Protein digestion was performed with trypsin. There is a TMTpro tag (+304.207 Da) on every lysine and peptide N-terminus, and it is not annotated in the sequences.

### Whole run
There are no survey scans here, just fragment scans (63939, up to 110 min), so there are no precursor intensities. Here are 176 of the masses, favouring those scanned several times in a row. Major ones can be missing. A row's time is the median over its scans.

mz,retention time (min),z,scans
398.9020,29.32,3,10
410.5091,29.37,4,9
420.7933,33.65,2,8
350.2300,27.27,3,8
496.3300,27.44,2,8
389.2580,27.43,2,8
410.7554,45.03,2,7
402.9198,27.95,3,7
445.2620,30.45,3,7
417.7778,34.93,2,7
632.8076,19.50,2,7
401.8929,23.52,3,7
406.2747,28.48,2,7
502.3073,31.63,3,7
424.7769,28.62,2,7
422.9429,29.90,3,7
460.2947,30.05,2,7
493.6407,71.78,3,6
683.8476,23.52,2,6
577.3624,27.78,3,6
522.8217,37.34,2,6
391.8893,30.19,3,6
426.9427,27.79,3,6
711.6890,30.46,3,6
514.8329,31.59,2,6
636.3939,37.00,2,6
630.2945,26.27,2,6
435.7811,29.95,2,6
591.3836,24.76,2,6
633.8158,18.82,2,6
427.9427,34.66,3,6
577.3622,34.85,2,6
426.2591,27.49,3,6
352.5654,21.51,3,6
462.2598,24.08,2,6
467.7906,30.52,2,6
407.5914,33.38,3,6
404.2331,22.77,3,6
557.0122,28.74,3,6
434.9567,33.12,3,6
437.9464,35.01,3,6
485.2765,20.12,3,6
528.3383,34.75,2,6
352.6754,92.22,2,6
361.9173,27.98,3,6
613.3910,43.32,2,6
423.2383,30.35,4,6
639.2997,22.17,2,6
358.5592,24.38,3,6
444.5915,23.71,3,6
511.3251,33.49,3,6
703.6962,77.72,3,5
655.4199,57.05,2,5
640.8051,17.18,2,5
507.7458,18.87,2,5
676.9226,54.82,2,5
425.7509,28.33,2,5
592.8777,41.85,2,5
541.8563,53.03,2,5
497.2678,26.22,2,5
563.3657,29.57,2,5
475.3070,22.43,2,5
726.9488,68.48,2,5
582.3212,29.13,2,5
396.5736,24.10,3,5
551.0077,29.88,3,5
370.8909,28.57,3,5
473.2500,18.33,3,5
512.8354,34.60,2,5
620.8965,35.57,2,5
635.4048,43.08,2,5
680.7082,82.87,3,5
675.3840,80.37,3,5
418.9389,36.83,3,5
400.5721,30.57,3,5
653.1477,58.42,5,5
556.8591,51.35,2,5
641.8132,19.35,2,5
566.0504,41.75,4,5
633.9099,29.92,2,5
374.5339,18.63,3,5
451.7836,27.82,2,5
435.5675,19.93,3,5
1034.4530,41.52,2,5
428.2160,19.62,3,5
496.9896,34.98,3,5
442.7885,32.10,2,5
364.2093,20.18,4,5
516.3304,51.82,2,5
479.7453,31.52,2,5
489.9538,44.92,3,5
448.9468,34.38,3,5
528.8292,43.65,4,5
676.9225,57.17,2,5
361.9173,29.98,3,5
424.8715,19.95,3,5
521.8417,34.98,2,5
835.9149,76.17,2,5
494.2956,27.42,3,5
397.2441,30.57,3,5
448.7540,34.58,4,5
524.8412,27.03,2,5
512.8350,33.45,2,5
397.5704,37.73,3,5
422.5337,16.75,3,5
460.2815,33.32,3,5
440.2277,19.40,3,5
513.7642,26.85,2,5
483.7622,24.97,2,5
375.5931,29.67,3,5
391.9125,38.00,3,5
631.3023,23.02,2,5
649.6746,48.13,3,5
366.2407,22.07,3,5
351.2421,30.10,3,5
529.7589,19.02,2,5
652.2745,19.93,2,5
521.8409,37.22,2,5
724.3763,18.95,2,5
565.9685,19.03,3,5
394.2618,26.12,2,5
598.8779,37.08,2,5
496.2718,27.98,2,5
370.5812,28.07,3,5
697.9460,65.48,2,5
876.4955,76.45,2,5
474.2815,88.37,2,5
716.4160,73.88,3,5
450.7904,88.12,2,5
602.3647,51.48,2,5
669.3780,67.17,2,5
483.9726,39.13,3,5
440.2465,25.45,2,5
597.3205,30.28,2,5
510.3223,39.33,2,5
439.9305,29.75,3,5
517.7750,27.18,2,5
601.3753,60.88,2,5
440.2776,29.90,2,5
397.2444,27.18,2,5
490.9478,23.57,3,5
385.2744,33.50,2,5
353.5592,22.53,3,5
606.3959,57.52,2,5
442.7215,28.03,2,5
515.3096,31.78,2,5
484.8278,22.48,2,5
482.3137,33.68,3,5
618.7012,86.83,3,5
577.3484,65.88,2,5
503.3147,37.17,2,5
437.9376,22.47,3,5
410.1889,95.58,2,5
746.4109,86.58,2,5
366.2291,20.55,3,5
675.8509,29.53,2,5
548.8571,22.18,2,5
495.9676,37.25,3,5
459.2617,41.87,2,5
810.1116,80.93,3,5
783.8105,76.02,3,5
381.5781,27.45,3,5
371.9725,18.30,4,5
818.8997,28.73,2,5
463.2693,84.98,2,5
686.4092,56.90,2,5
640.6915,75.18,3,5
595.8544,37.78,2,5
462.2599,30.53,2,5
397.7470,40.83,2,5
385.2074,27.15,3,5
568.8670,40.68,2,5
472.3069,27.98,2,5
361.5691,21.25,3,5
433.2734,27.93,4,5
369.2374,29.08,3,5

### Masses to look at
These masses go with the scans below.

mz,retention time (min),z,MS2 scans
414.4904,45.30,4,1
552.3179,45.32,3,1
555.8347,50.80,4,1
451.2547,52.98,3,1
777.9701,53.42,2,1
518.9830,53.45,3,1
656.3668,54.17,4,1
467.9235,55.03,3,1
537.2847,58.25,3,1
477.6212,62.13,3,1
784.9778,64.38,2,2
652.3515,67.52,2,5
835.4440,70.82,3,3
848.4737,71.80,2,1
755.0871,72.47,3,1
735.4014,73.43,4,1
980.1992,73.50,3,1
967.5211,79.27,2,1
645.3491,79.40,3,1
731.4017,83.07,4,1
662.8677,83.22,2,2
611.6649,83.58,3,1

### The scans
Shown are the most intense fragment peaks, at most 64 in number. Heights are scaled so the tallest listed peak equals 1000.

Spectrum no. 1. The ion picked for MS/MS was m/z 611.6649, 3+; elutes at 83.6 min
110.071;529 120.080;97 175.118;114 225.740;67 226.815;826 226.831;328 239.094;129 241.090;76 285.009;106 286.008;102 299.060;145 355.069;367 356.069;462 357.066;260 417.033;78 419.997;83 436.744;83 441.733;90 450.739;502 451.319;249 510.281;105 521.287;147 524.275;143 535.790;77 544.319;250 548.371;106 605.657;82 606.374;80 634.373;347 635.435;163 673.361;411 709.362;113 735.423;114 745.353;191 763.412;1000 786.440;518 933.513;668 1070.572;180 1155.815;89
Sequences that fit:
#1 ESLEHFIEQLQR: 0.99
Assigned peaks:
- immonium H, 110.071
- immonium F, 120.080
- y1, 175.118
- b5-H2O^2+, 441.733
- b5^2+, 450.739
- b2, 521.287
- b6^2+, 524.275
- y8^2+, 535.790
- y4, 544.319
- prec-H2O^3+, 605.657
- a3, 606.374
- b3, 634.373
- y5, 673.361
- b9^2+, 709.362
- a4, 735.423
- b4, 763.412
- y6, 786.440
- y7, 933.513
- y8, 1070.572

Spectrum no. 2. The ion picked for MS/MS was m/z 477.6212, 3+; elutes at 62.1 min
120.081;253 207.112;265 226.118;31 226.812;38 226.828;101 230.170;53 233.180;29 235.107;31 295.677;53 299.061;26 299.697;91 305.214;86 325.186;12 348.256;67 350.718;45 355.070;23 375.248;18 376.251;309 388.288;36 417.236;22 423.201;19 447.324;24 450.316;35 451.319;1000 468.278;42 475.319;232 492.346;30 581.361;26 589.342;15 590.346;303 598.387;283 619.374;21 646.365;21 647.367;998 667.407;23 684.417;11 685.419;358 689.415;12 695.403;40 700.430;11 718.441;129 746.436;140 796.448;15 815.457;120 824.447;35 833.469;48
Sequences that fit:
#1 AVDGVSFK: 0.99
Assigned peaks:
- immonium F, 120.081
- int. SF-CO, 207.112
- int. SF, 235.107
- y2^2+, 299.697
- cleaved tag, 305.214
- a1, 348.256
- b1, 376.251
- a2, 447.324
- y1, 451.319
- b2, 475.319
- y2-NH3, 581.361
- b3, 590.346
- y2, 598.387
- a4, 619.374
- b4, 647.367
- y3-H2O, 667.407
- y3, 685.419
- a5, 718.441
- b5, 746.436
- b6-H2O, 815.457
- b6, 833.469

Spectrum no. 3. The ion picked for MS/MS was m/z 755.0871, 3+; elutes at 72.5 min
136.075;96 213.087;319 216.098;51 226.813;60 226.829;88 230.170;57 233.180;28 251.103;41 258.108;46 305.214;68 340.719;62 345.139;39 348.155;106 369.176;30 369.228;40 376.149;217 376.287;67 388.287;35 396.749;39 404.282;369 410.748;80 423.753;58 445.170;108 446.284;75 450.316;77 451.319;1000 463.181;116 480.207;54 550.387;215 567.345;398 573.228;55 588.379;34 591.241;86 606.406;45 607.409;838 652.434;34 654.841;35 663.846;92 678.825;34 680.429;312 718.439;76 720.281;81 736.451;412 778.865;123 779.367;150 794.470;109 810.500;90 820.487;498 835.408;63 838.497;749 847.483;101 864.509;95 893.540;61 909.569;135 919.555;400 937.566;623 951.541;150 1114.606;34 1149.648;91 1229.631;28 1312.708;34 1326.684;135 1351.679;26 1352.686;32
Sequences that fit:
#1 VYLGTVPDYSQEGVK: 0.99
Assigned peaks:
- immonium Y, 136.075
- int. PD, 213.087
- int. SQ, 216.098
- int. YS, 251.103
- int. QE, 258.108
- cleaved tag, 305.214
- int. SQE, 345.139
- int. PDY, 376.149
- a1, 376.287
- b1, 404.282
- y5-H2O^2+, 423.753
- y1, 451.319
- int. PDYS, 463.181
- y2, 550.387
- b2, 567.345
- int. PDYSQ, 591.241
- y3, 607.409
- a3, 652.434
- y9-H2O^2+, 654.841
- y9^2+, 663.846
- b3, 680.429
- y4-H2O, 718.439
- int. PDYSQE, 720.281
- y4, 736.451
- a5, 810.500
- b5-H2O, 820.487
- b5, 838.497
- y5-NH3, 847.483
- y5, 864.509
- a6, 909.569
- b6-H2O, 919.555
- b6, 937.566
- y6, 951.541
- y7, 1114.606
- b8, 1149.648
- y8, 1229.631
- b9, 1312.708
- y9, 1326.684

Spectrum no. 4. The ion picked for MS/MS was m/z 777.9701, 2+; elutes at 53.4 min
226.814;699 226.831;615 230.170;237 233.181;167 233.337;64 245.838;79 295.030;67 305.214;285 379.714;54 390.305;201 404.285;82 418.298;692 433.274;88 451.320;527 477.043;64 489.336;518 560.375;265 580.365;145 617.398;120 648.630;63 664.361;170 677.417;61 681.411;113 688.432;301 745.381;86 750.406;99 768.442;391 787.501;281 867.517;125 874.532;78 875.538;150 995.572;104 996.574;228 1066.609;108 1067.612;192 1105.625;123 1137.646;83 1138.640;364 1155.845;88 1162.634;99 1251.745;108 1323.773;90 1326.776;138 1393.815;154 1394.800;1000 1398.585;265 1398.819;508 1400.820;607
Sequences that fit:
#1 LAAGAVSTEK: 0.80
#2 IAAGAVSTEK: 0.20
Assigned peaks under the best match:
- cleaved tag, 305.214
- a1, 390.305
- b1, 418.298
- y1, 451.320
- b2, 489.336
- b3, 560.375
- y2, 580.365
- b4, 617.398
- y3, 681.411
- b5, 688.432
- y4, 768.442
- b6, 787.501
- y5, 867.517
- b7, 874.532
- y7, 995.572
- y8, 1066.609
- y9, 1137.646

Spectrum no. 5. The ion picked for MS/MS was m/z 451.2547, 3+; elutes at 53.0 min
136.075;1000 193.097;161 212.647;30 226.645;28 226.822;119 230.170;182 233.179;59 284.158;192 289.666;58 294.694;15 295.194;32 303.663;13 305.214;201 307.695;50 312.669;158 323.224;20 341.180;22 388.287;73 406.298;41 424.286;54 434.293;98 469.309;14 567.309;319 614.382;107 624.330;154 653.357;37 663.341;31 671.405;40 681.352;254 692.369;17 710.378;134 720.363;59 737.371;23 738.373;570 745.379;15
Sequences that fit:
#1 FDGGGYK: 0.95
Assigned peaks:
- immonium Y, 136.075
- cleaved tag, 305.214
- y2^2+, 307.695
- a1, 424.286
- y1-NH3, 434.293
- b2, 567.309
- y2, 614.382
- b3, 624.330
- a4, 653.357
- b4-H2O, 663.341
- y3, 671.405
- b4, 681.352
- a5, 710.378
- b5-H2O, 720.363
- b5, 738.373

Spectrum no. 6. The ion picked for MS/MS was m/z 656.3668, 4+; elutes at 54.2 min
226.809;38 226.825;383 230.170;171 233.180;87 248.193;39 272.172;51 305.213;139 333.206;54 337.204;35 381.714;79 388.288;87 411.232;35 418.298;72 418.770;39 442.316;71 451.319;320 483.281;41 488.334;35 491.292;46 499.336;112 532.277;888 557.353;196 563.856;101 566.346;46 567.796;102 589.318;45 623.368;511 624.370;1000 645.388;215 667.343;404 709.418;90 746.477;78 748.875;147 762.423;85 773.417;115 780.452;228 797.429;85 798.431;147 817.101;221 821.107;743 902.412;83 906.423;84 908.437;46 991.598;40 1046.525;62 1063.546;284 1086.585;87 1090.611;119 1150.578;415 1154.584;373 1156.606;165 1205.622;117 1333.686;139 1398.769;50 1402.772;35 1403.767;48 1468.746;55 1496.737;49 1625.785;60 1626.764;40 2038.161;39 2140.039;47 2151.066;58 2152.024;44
Sequences that fit:
#1 WRDSVDAAQYENKK: 0.99
Assigned peaks:
- cleaved tag, 305.213
- b3^2+, 381.714
- y2^2+, 442.316
- y1, 451.319
- b1, 491.292
- y3^2+, 499.336
- b6^2+, 532.277
- y4^2+, 563.856
- b7^2+, 567.796
- y5^2+, 645.388
- b9^2+, 667.343
- y6^2+, 709.418
- b10^2+, 748.875
- b3, 762.423
- y8^2+, 780.452
- b6-NH3, 1046.525
- b6, 1063.546
- b8, 1205.622
- b9, 1333.686
- a10, 1468.746
- b10, 1496.737
- b11, 1625.785

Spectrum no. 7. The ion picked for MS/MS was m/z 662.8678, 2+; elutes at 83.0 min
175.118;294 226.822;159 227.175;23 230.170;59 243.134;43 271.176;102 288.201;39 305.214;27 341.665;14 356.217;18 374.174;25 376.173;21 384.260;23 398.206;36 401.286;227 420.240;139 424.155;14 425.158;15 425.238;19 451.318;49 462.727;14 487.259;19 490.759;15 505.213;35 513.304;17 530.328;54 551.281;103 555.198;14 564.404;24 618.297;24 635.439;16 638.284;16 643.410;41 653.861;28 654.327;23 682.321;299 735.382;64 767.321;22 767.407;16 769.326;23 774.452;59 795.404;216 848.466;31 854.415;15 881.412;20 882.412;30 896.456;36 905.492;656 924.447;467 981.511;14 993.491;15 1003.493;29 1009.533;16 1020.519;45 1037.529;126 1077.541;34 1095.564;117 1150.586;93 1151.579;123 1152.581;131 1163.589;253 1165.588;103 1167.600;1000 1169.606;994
Sequences that fit:
#1 DMMIEILR: 0.99
Assigned peaks:
- y1, 175.118
- int. IL, 227.175
- int. IE, 243.134
- y2-NH3, 271.176
- y2, 288.201
- cleaved tag, 305.214
- int. IEI, 356.217
- int. MIE, 374.174
- int. MMI, 376.173
- y3-NH3, 384.260
- y3, 401.286
- b1, 420.240
- int. MIEI, 487.259
- int. MMIE, 505.213
- y4-NH3, 513.304
- y4, 530.328
- b2, 551.281
- y5, 643.410
- prec-H2O^2+, 653.861
- a3, 654.327
- b3, 682.321
- a4, 767.407
- y6, 774.452
- b4, 795.404
- a5, 896.456
- y7, 905.492
- b5, 924.447
- a6, 1009.533
- b6, 1037.529

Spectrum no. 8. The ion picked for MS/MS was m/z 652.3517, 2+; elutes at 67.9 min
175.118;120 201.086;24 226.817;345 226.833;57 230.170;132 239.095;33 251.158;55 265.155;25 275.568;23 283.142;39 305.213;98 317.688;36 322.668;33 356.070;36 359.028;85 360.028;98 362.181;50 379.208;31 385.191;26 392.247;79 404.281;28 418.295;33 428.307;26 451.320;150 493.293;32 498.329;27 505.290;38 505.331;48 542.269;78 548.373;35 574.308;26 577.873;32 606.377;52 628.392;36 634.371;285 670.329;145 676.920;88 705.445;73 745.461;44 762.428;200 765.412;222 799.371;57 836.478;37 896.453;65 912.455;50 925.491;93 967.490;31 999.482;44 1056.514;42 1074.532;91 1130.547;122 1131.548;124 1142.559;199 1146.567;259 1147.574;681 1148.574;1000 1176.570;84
Sequences that fit:
#1 SLEQYFGR: 0.99
Assigned peaks:
- y1, 175.118
- cleaved tag, 305.213
- y3-NH3, 362.181
- y3, 379.208
- b1, 392.247
- b2, 505.331
- y4, 542.269
- a3, 606.377
- b3, 634.371
- y5, 670.329
- b4, 762.428
- y6, 799.371
- y7, 912.455
- b5, 925.491

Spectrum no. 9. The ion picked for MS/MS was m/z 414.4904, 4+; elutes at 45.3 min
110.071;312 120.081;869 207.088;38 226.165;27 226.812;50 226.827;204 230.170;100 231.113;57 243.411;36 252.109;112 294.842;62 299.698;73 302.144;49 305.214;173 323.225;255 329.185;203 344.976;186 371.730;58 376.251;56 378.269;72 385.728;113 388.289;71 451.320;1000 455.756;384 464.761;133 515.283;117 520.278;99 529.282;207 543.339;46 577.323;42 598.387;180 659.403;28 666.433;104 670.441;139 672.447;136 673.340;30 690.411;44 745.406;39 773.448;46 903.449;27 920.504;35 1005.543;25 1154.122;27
Sequences that fit:
#1 HNTLGTEFK: 0.95
Assigned peaks:
- immonium H, 110.071
- immonium F, 120.081
- y1^2+, 226.165
- y2^2+, 299.698
- cleaved tag, 305.214
- b3^2+, 329.185
- b4^2+, 385.728
- y1, 451.320
- b6-H2O^2+, 455.756
- b6^2+, 464.761
- b7-H2O^2+, 520.278
- b7^2+, 529.282
- y2, 598.387

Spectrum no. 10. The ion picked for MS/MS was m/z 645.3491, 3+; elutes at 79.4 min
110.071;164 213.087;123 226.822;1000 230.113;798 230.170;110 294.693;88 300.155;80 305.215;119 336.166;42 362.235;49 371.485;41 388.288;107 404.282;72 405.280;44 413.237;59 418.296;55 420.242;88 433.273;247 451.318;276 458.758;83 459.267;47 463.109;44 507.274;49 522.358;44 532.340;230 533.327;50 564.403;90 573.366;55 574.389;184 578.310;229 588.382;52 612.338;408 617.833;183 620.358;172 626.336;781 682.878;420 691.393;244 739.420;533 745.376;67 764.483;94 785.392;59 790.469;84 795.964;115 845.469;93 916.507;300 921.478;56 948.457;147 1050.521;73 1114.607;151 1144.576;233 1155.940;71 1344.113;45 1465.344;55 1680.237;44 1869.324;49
Sequences that fit:
#1 DSAIVPVYYYVNAR: 0.90
Assigned peaks:
- cleaved tag, 305.215
- b1, 420.242
- y4, 459.267
- b2, 507.274
- b3, 578.310
- b4, 691.393
- y6, 785.392
- b5, 790.469
- y7, 948.457
- y9, 1144.576

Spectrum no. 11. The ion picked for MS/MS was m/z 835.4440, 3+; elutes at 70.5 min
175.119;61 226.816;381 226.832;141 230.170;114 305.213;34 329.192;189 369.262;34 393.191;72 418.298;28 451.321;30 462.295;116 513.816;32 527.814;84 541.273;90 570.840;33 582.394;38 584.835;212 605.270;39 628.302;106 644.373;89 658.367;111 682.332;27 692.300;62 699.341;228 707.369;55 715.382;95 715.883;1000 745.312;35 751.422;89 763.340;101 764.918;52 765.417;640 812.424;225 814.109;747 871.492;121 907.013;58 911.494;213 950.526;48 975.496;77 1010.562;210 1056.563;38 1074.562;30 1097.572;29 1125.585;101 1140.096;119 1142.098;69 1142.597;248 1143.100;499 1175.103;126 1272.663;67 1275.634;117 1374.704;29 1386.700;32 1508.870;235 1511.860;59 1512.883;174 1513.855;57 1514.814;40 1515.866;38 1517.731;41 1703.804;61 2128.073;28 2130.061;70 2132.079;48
Sequences that fit:
#1 KGEMNFDVVIASPDAM(ox)R: 0.99
Assigned peaks:
- y1, 175.119
- cleaved tag, 305.213
- y3-CH4SO, 329.192
- b1^2+, 369.262
- y3, 393.191
- b3^2+, 462.295
- b4^2+, 527.814
- y5-CH4SO, 541.273
- b5^2+, 584.835
- y5, 605.270
- y6-CH4SO, 628.302
- b6^2+, 658.367
- y6, 692.300
- y7-CH4SO, 699.341
- b7-NH3^2+, 707.369
- b7^2+, 715.883
- y7, 763.340
- b8^2+, 765.417
- y8-CH4SO, 812.424
- prec-CH4SO^3+, 814.109
- b10^2+, 871.492
- b11^2+, 907.013
- y9-CH4SO, 911.494
- b12^2+, 950.526
- y9, 975.496
- y10-CH4SO, 1010.562
- b14^2+, 1056.563
- y10, 1074.562
- y11-CH4SO, 1125.585
- y12-CH4SO, 1272.663
- y13-CH4SO, 1386.700
- y14-CH4SO, 1517.731
- y16-CH4SO, 1703.804

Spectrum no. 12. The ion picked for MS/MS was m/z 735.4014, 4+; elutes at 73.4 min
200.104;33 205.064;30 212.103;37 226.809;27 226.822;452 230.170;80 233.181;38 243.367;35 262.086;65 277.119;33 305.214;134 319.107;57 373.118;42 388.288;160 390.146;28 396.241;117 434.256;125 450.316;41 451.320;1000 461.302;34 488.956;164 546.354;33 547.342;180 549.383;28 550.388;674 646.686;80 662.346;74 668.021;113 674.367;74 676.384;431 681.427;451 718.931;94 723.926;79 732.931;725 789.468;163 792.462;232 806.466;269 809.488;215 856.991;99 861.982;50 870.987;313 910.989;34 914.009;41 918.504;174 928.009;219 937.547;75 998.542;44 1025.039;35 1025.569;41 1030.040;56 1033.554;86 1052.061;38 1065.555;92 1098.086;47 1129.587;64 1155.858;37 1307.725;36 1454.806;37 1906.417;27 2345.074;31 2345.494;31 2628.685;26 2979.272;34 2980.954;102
Sequences that fit:
#1 EIELENKFENM(ox)GAQMVK: 0.99
Assigned peaks:
- int. AQ, 200.104
- int. M(ox)G, 205.064
- int. NM(ox), 262.086
- int. FE, 277.119
- cleaved tag, 305.214
- int. NM(ox)G, 319.107
- int. NM(ox)GA, 390.146
- b1, 434.256
- y1, 451.320
- b2, 547.342
- y2, 550.388
- y12^3+, 674.367
- b3, 676.384
- y3, 681.427
- b7-H2O^2+, 723.926
- b7^2+, 732.931
- b4, 789.468
- y4-NH3, 792.462
- b8^2+, 806.466
- y4, 809.488
- b9-H2O^2+, 861.982
- b9^2+, 870.987
- b5, 918.504
- b10^2+, 928.009
- y6, 937.547
- b12^2+, 1030.040
- b13^2+, 1065.555
- b14^2+, 1129.587

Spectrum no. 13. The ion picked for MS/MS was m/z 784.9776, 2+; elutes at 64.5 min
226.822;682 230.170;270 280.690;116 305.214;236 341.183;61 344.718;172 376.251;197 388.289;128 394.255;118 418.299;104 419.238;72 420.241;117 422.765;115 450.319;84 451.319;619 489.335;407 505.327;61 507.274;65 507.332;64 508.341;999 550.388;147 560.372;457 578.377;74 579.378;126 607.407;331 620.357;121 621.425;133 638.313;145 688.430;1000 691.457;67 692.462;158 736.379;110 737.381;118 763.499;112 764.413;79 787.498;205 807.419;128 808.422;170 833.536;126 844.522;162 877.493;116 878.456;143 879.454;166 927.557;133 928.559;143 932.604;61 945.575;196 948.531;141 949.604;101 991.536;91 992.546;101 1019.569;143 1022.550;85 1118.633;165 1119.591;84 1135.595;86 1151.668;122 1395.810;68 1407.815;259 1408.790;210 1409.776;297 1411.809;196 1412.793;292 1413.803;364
Sequences that fit:
#1 LSDSGLAAVK: 0.99
Assigned peaks:
- cleaved tag, 305.214
- b1, 418.299
- y1, 451.319
- b2, 505.327
- y2, 550.388
- b3, 620.357
- y3, 621.425
- y4, 692.462
- b5, 764.413
- b6, 877.493
- b7, 948.531
- y7, 949.604
- b8, 1019.569
- b9, 1118.633
- y9, 1151.668
Likely also present: DSMVAALQK, charge 2, m/z 785.96; its peaks: b2 507.274, y2 579.378, b3 638.313, b4 737.381, y4 763.499, b5 808.422, b6 879.454, b7 992.546

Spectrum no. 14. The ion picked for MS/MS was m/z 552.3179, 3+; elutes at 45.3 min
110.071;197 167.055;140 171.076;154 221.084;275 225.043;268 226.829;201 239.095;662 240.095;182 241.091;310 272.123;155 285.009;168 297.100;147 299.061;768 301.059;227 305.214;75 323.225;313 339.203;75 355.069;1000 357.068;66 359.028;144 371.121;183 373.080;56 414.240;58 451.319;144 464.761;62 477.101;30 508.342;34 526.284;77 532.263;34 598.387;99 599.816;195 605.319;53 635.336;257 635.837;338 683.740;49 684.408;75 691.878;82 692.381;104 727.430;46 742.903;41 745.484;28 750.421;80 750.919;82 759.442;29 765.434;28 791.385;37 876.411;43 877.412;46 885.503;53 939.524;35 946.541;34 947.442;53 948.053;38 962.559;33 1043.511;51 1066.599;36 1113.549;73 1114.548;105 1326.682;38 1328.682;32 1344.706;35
The same neutral mass as scan 9, at another charge and at about the same time. Shared peaks include scan 9's b6^2+, y1 and y2.
Sequences that fit:
#1 HNTLGTEFK: 0.90
Assigned peaks:
- immonium H, 110.071
- cleaved tag, 305.214
- b5^2+, 414.240
- y1, 451.319
- b6^2+, 464.761
- y2, 598.387
- y3, 727.430
- y5, 885.503

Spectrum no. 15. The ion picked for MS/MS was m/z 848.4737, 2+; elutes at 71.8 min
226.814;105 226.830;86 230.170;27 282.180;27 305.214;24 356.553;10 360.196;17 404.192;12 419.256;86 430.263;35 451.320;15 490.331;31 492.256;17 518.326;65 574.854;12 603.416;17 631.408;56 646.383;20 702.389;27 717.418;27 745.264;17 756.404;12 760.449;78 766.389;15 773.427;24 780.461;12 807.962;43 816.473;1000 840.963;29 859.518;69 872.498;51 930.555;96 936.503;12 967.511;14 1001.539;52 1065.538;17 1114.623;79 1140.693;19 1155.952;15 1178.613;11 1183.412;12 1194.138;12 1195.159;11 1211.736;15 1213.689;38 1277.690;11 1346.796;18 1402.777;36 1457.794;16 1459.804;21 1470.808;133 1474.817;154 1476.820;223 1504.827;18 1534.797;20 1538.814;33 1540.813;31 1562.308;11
Sequences that fit:
#1 NVIEVAPLAYM(ox)R: 0.99
Assigned peaks:
- cleaved tag, 305.214
- b1, 419.256
- a2, 490.331
- y4-CH4SO, 492.256
- b2, 518.326
- a3, 603.416
- b3, 631.408
- y6-CH4SO, 702.389
- b4, 760.449
- y6, 766.389
- y7-CH4SO, 773.427
- prec-CH4SO^2+, 816.473
- b5, 859.518
- y8-CH4SO, 872.498
- b6, 930.555
- y8, 936.503
- y9-CH4SO, 1001.539
- y9, 1065.538
- y10-CH4SO, 1114.623
- b8, 1140.693
- y10, 1178.613
- b9, 1211.736
- y11-CH4SO, 1213.689
- y11, 1277.690

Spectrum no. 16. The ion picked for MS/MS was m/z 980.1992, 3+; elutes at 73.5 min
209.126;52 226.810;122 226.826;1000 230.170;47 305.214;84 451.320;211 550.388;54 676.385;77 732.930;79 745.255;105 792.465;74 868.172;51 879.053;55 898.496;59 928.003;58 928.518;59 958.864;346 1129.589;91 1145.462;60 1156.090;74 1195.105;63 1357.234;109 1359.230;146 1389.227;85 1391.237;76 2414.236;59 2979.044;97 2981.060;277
The same neutral mass as scan 12, in a different charge state and at about the same time. Shared peaks include scan 12's b3, b7^2+, b10^2+, b14^2+, y1 and y2.
Sequences that fit:
#1 EIELENKFENM(ox)GAQMVK: 0.85
#2 EIELENKFENMGAQM(ox)VK: 0.05
Assigned peaks under the best match:
- cleaved tag, 305.214
- y1, 451.320
- y2, 550.388
- b3, 676.385
- b7^2+, 732.930
- y4-NH3, 792.465
- b10^2+, 928.003
- prec-CH4SO^3+, 958.864
- b14^2+, 1129.589
- b15^2+, 1195.105

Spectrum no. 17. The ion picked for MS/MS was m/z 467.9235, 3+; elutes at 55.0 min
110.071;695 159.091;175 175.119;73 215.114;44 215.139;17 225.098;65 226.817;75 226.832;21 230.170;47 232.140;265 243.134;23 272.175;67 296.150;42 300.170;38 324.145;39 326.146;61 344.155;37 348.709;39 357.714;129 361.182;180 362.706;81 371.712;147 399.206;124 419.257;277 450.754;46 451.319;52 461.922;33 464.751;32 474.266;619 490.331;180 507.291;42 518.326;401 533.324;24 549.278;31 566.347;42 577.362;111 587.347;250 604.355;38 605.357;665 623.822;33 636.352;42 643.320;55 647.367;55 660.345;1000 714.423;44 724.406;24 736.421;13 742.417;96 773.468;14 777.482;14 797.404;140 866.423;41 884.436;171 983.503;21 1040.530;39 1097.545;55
Sequences that fit:
#1 GGVSHWLEGR: 0.99
Assigned peaks:
- immonium H, 110.071
- immonium W, 159.091
- y1, 175.119
- y2-NH3, 215.114
- int. LE-CO, 215.139
- int. SH, 225.098
- y2, 232.140
- int. LE, 243.134
- int. WL-CO, 272.175
- int. HW-CO, 296.150
- int. WL, 300.170
- int. HW, 324.145
- y3-NH3, 344.155
- y3, 361.182
- b5-H2O^2+, 362.706
- b5^2+, 371.712
- y6^2+, 399.206
- b2, 419.257
- prec-H2O^3+, 461.922
- b6^2+, 464.751
- y4, 474.266
- a3, 490.331
- b3, 518.326
- a4, 577.362
- b4-H2O, 587.347
- b4, 605.357
- y5-NH3, 643.320
- y5, 660.345
- a5, 714.423
- b5-H2O, 724.406
- b5, 742.417
- y6, 797.404
- y7-H2O, 866.423
- y7, 884.436
- y8, 983.503
- y9, 1040.530

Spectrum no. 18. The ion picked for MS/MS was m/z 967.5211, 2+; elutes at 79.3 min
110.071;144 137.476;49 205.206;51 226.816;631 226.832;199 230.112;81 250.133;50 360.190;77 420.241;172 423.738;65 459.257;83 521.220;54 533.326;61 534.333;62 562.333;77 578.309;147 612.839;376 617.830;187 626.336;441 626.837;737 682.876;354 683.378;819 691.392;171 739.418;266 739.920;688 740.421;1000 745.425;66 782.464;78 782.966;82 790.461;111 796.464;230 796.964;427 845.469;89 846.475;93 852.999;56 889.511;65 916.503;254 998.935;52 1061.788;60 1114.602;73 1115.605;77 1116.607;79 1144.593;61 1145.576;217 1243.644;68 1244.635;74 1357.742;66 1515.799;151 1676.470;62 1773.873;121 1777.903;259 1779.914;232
The same neutral mass as scan 10, in a different charge state and at about the same time. Recurring here: that scan's b1, b3, b4 and b5.
Sequences that fit:
#1 DSAIVPVYYYVNAR: 0.90
Assigned peaks:
- b1, 420.241
- b3, 578.309
- b4, 691.392
- b5, 790.461
- y10, 1243.644

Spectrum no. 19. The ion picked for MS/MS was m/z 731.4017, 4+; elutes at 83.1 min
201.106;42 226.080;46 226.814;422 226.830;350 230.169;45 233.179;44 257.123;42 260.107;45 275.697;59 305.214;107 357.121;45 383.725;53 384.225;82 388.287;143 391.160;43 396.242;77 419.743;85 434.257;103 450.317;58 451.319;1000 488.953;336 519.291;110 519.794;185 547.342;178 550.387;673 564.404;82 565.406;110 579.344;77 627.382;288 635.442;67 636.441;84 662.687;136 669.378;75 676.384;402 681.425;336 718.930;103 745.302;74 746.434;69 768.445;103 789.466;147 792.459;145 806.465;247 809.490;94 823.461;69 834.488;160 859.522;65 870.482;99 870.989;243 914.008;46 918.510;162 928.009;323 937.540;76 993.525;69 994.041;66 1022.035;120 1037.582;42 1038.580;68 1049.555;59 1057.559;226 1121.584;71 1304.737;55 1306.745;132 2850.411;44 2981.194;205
Against scan 16, this peptide measures about 16.00 Da lighter. Shared peaks include that scan's b3, b10^2+, y1 and y2. Shifted by that mass, divided by the ion's charge: scan 16's b14^2+ to 1121.584.
Sequences that fit:
#1 EIELENKFENMGAQMVK: 0.99
Assigned peaks:
- int. GAQ, 257.123
- int. QM, 260.107
- y2^2+, 275.697
- cleaved tag, 305.214
- int. FEN, 391.160
- b1, 434.257
- y1, 451.319
- b2, 547.342
- y2, 550.387
- b3, 676.384
- y3, 681.425
- b4, 789.466
- y4-NH3, 792.459
- b8^2+, 806.465
- y4, 809.490
- int. ENKF, 823.461
- b9^2+, 870.989
- b5, 918.510
- b10^2+, 928.009
- y6, 937.540
- b11^2+, 993.525
- y12-H2O^2+, 994.041
- b12^2+, 1022.035
- b13^2+, 1057.559
- b14^2+, 1121.584

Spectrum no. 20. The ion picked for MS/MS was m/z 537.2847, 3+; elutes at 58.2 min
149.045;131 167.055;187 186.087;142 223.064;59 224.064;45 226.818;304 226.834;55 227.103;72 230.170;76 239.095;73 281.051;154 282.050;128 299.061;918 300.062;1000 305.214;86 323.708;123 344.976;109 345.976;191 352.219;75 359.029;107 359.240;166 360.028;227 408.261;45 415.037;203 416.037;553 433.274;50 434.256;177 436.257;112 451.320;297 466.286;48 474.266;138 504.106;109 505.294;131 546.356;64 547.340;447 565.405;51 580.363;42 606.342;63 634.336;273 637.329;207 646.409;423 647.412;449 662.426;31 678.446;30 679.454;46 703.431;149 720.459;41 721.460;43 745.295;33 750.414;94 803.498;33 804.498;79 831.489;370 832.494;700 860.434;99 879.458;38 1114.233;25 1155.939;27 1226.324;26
Sequences that fit:
#1 EAEPEIYN(deam)AIR: 0.90
Assigned peaks:
- cleaved tag, 305.214
- y3, 359.240
- b1, 434.256
- y4, 474.266
- b2, 505.294
- a3, 606.342
- b3, 634.336
- y5, 637.329
- y6, 750.414
- b5, 860.434
- y7, 879.458

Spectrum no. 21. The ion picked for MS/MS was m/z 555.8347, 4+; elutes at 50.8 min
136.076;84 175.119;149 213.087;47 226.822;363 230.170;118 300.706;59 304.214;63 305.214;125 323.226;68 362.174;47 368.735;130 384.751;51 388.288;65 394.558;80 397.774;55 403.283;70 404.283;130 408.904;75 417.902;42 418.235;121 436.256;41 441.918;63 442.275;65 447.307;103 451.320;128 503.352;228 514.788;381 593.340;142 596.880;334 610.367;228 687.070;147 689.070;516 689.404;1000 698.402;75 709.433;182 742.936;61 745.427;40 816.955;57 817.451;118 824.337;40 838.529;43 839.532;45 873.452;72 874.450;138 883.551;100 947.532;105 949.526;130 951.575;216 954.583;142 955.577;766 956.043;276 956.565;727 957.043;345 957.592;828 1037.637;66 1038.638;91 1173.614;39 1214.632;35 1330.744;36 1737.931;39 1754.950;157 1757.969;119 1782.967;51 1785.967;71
Sequences that fit:
#1 GKVIADYEERK: 0.90
Assigned peaks:
- immonium Y, 136.076
- y2^2+, 304.214
- cleaved tag, 305.214
- y3^2+, 368.735
- b2^2+, 397.774
- b3^2+, 447.307
- y1, 451.320
- y5^2+, 514.788
- b6^2+, 596.880
- b8^2+, 742.936
- y7, 1214.632

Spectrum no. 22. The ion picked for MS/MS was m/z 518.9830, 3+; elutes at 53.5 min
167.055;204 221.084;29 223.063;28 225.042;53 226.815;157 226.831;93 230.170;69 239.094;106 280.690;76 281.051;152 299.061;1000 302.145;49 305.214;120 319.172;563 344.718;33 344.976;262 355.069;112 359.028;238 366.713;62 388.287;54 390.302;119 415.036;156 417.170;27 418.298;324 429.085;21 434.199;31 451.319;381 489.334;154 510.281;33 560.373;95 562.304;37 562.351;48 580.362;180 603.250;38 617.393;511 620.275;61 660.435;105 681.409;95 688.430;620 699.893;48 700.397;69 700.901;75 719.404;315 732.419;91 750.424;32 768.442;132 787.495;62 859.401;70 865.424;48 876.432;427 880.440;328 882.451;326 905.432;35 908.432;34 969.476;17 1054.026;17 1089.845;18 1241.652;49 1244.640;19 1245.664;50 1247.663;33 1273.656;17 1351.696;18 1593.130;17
Sequences that fit:
#1 LAAGAVSTEK: 0.80
#2 IAAGAVSTEK: 0.20
Assigned peaks under the best match:
- cleaved tag, 305.214
- a1, 390.302
- b1, 418.298
- y1, 451.319
- b2, 489.334
- b3, 560.373
- y2-H2O, 562.351
- y2, 580.362
- b4, 617.393
- a5, 660.435
- y3, 681.409
- b5, 688.430
- y4-H2O, 750.424
- y4, 768.442
- b6, 787.495

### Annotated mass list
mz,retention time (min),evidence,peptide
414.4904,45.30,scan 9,HNTLGTEFK
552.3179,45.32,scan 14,HNTLGTEFK
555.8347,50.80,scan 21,GKVIADYEERK
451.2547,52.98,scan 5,FDGGGYK
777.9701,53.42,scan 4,LAAGAVSTEK (I or L uncertain)
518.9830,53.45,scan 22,LAAGAVSTEK (I or L uncertain)
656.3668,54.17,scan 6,WRDSVDAAQYENKK
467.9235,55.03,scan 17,GGVSHWLEGR
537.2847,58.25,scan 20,EAEPEIYN(deam)AIR
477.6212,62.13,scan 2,AVDGVSFK
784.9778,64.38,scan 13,LSDSGLAAVK
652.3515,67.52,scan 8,SLEQYFGR
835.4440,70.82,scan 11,KGEMNFDVVIASPDAM(ox)R
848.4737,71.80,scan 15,NVIEVAPLAYM(ox)R
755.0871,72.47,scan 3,VYLGTVPDYSQEGVK
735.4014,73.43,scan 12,EIELENKFENM(ox)GAQMVK
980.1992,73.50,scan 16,EIELENKFENM(ox)GAQMVK (site uncertain)
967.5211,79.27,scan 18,DSAIVPVYYYVNAR
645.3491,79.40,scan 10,DSAIVPVYYYVNAR
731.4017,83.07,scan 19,EIELENKFENMGAQMVK
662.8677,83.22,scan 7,DMMIEILR
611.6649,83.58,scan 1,ESLEHFIEQLQR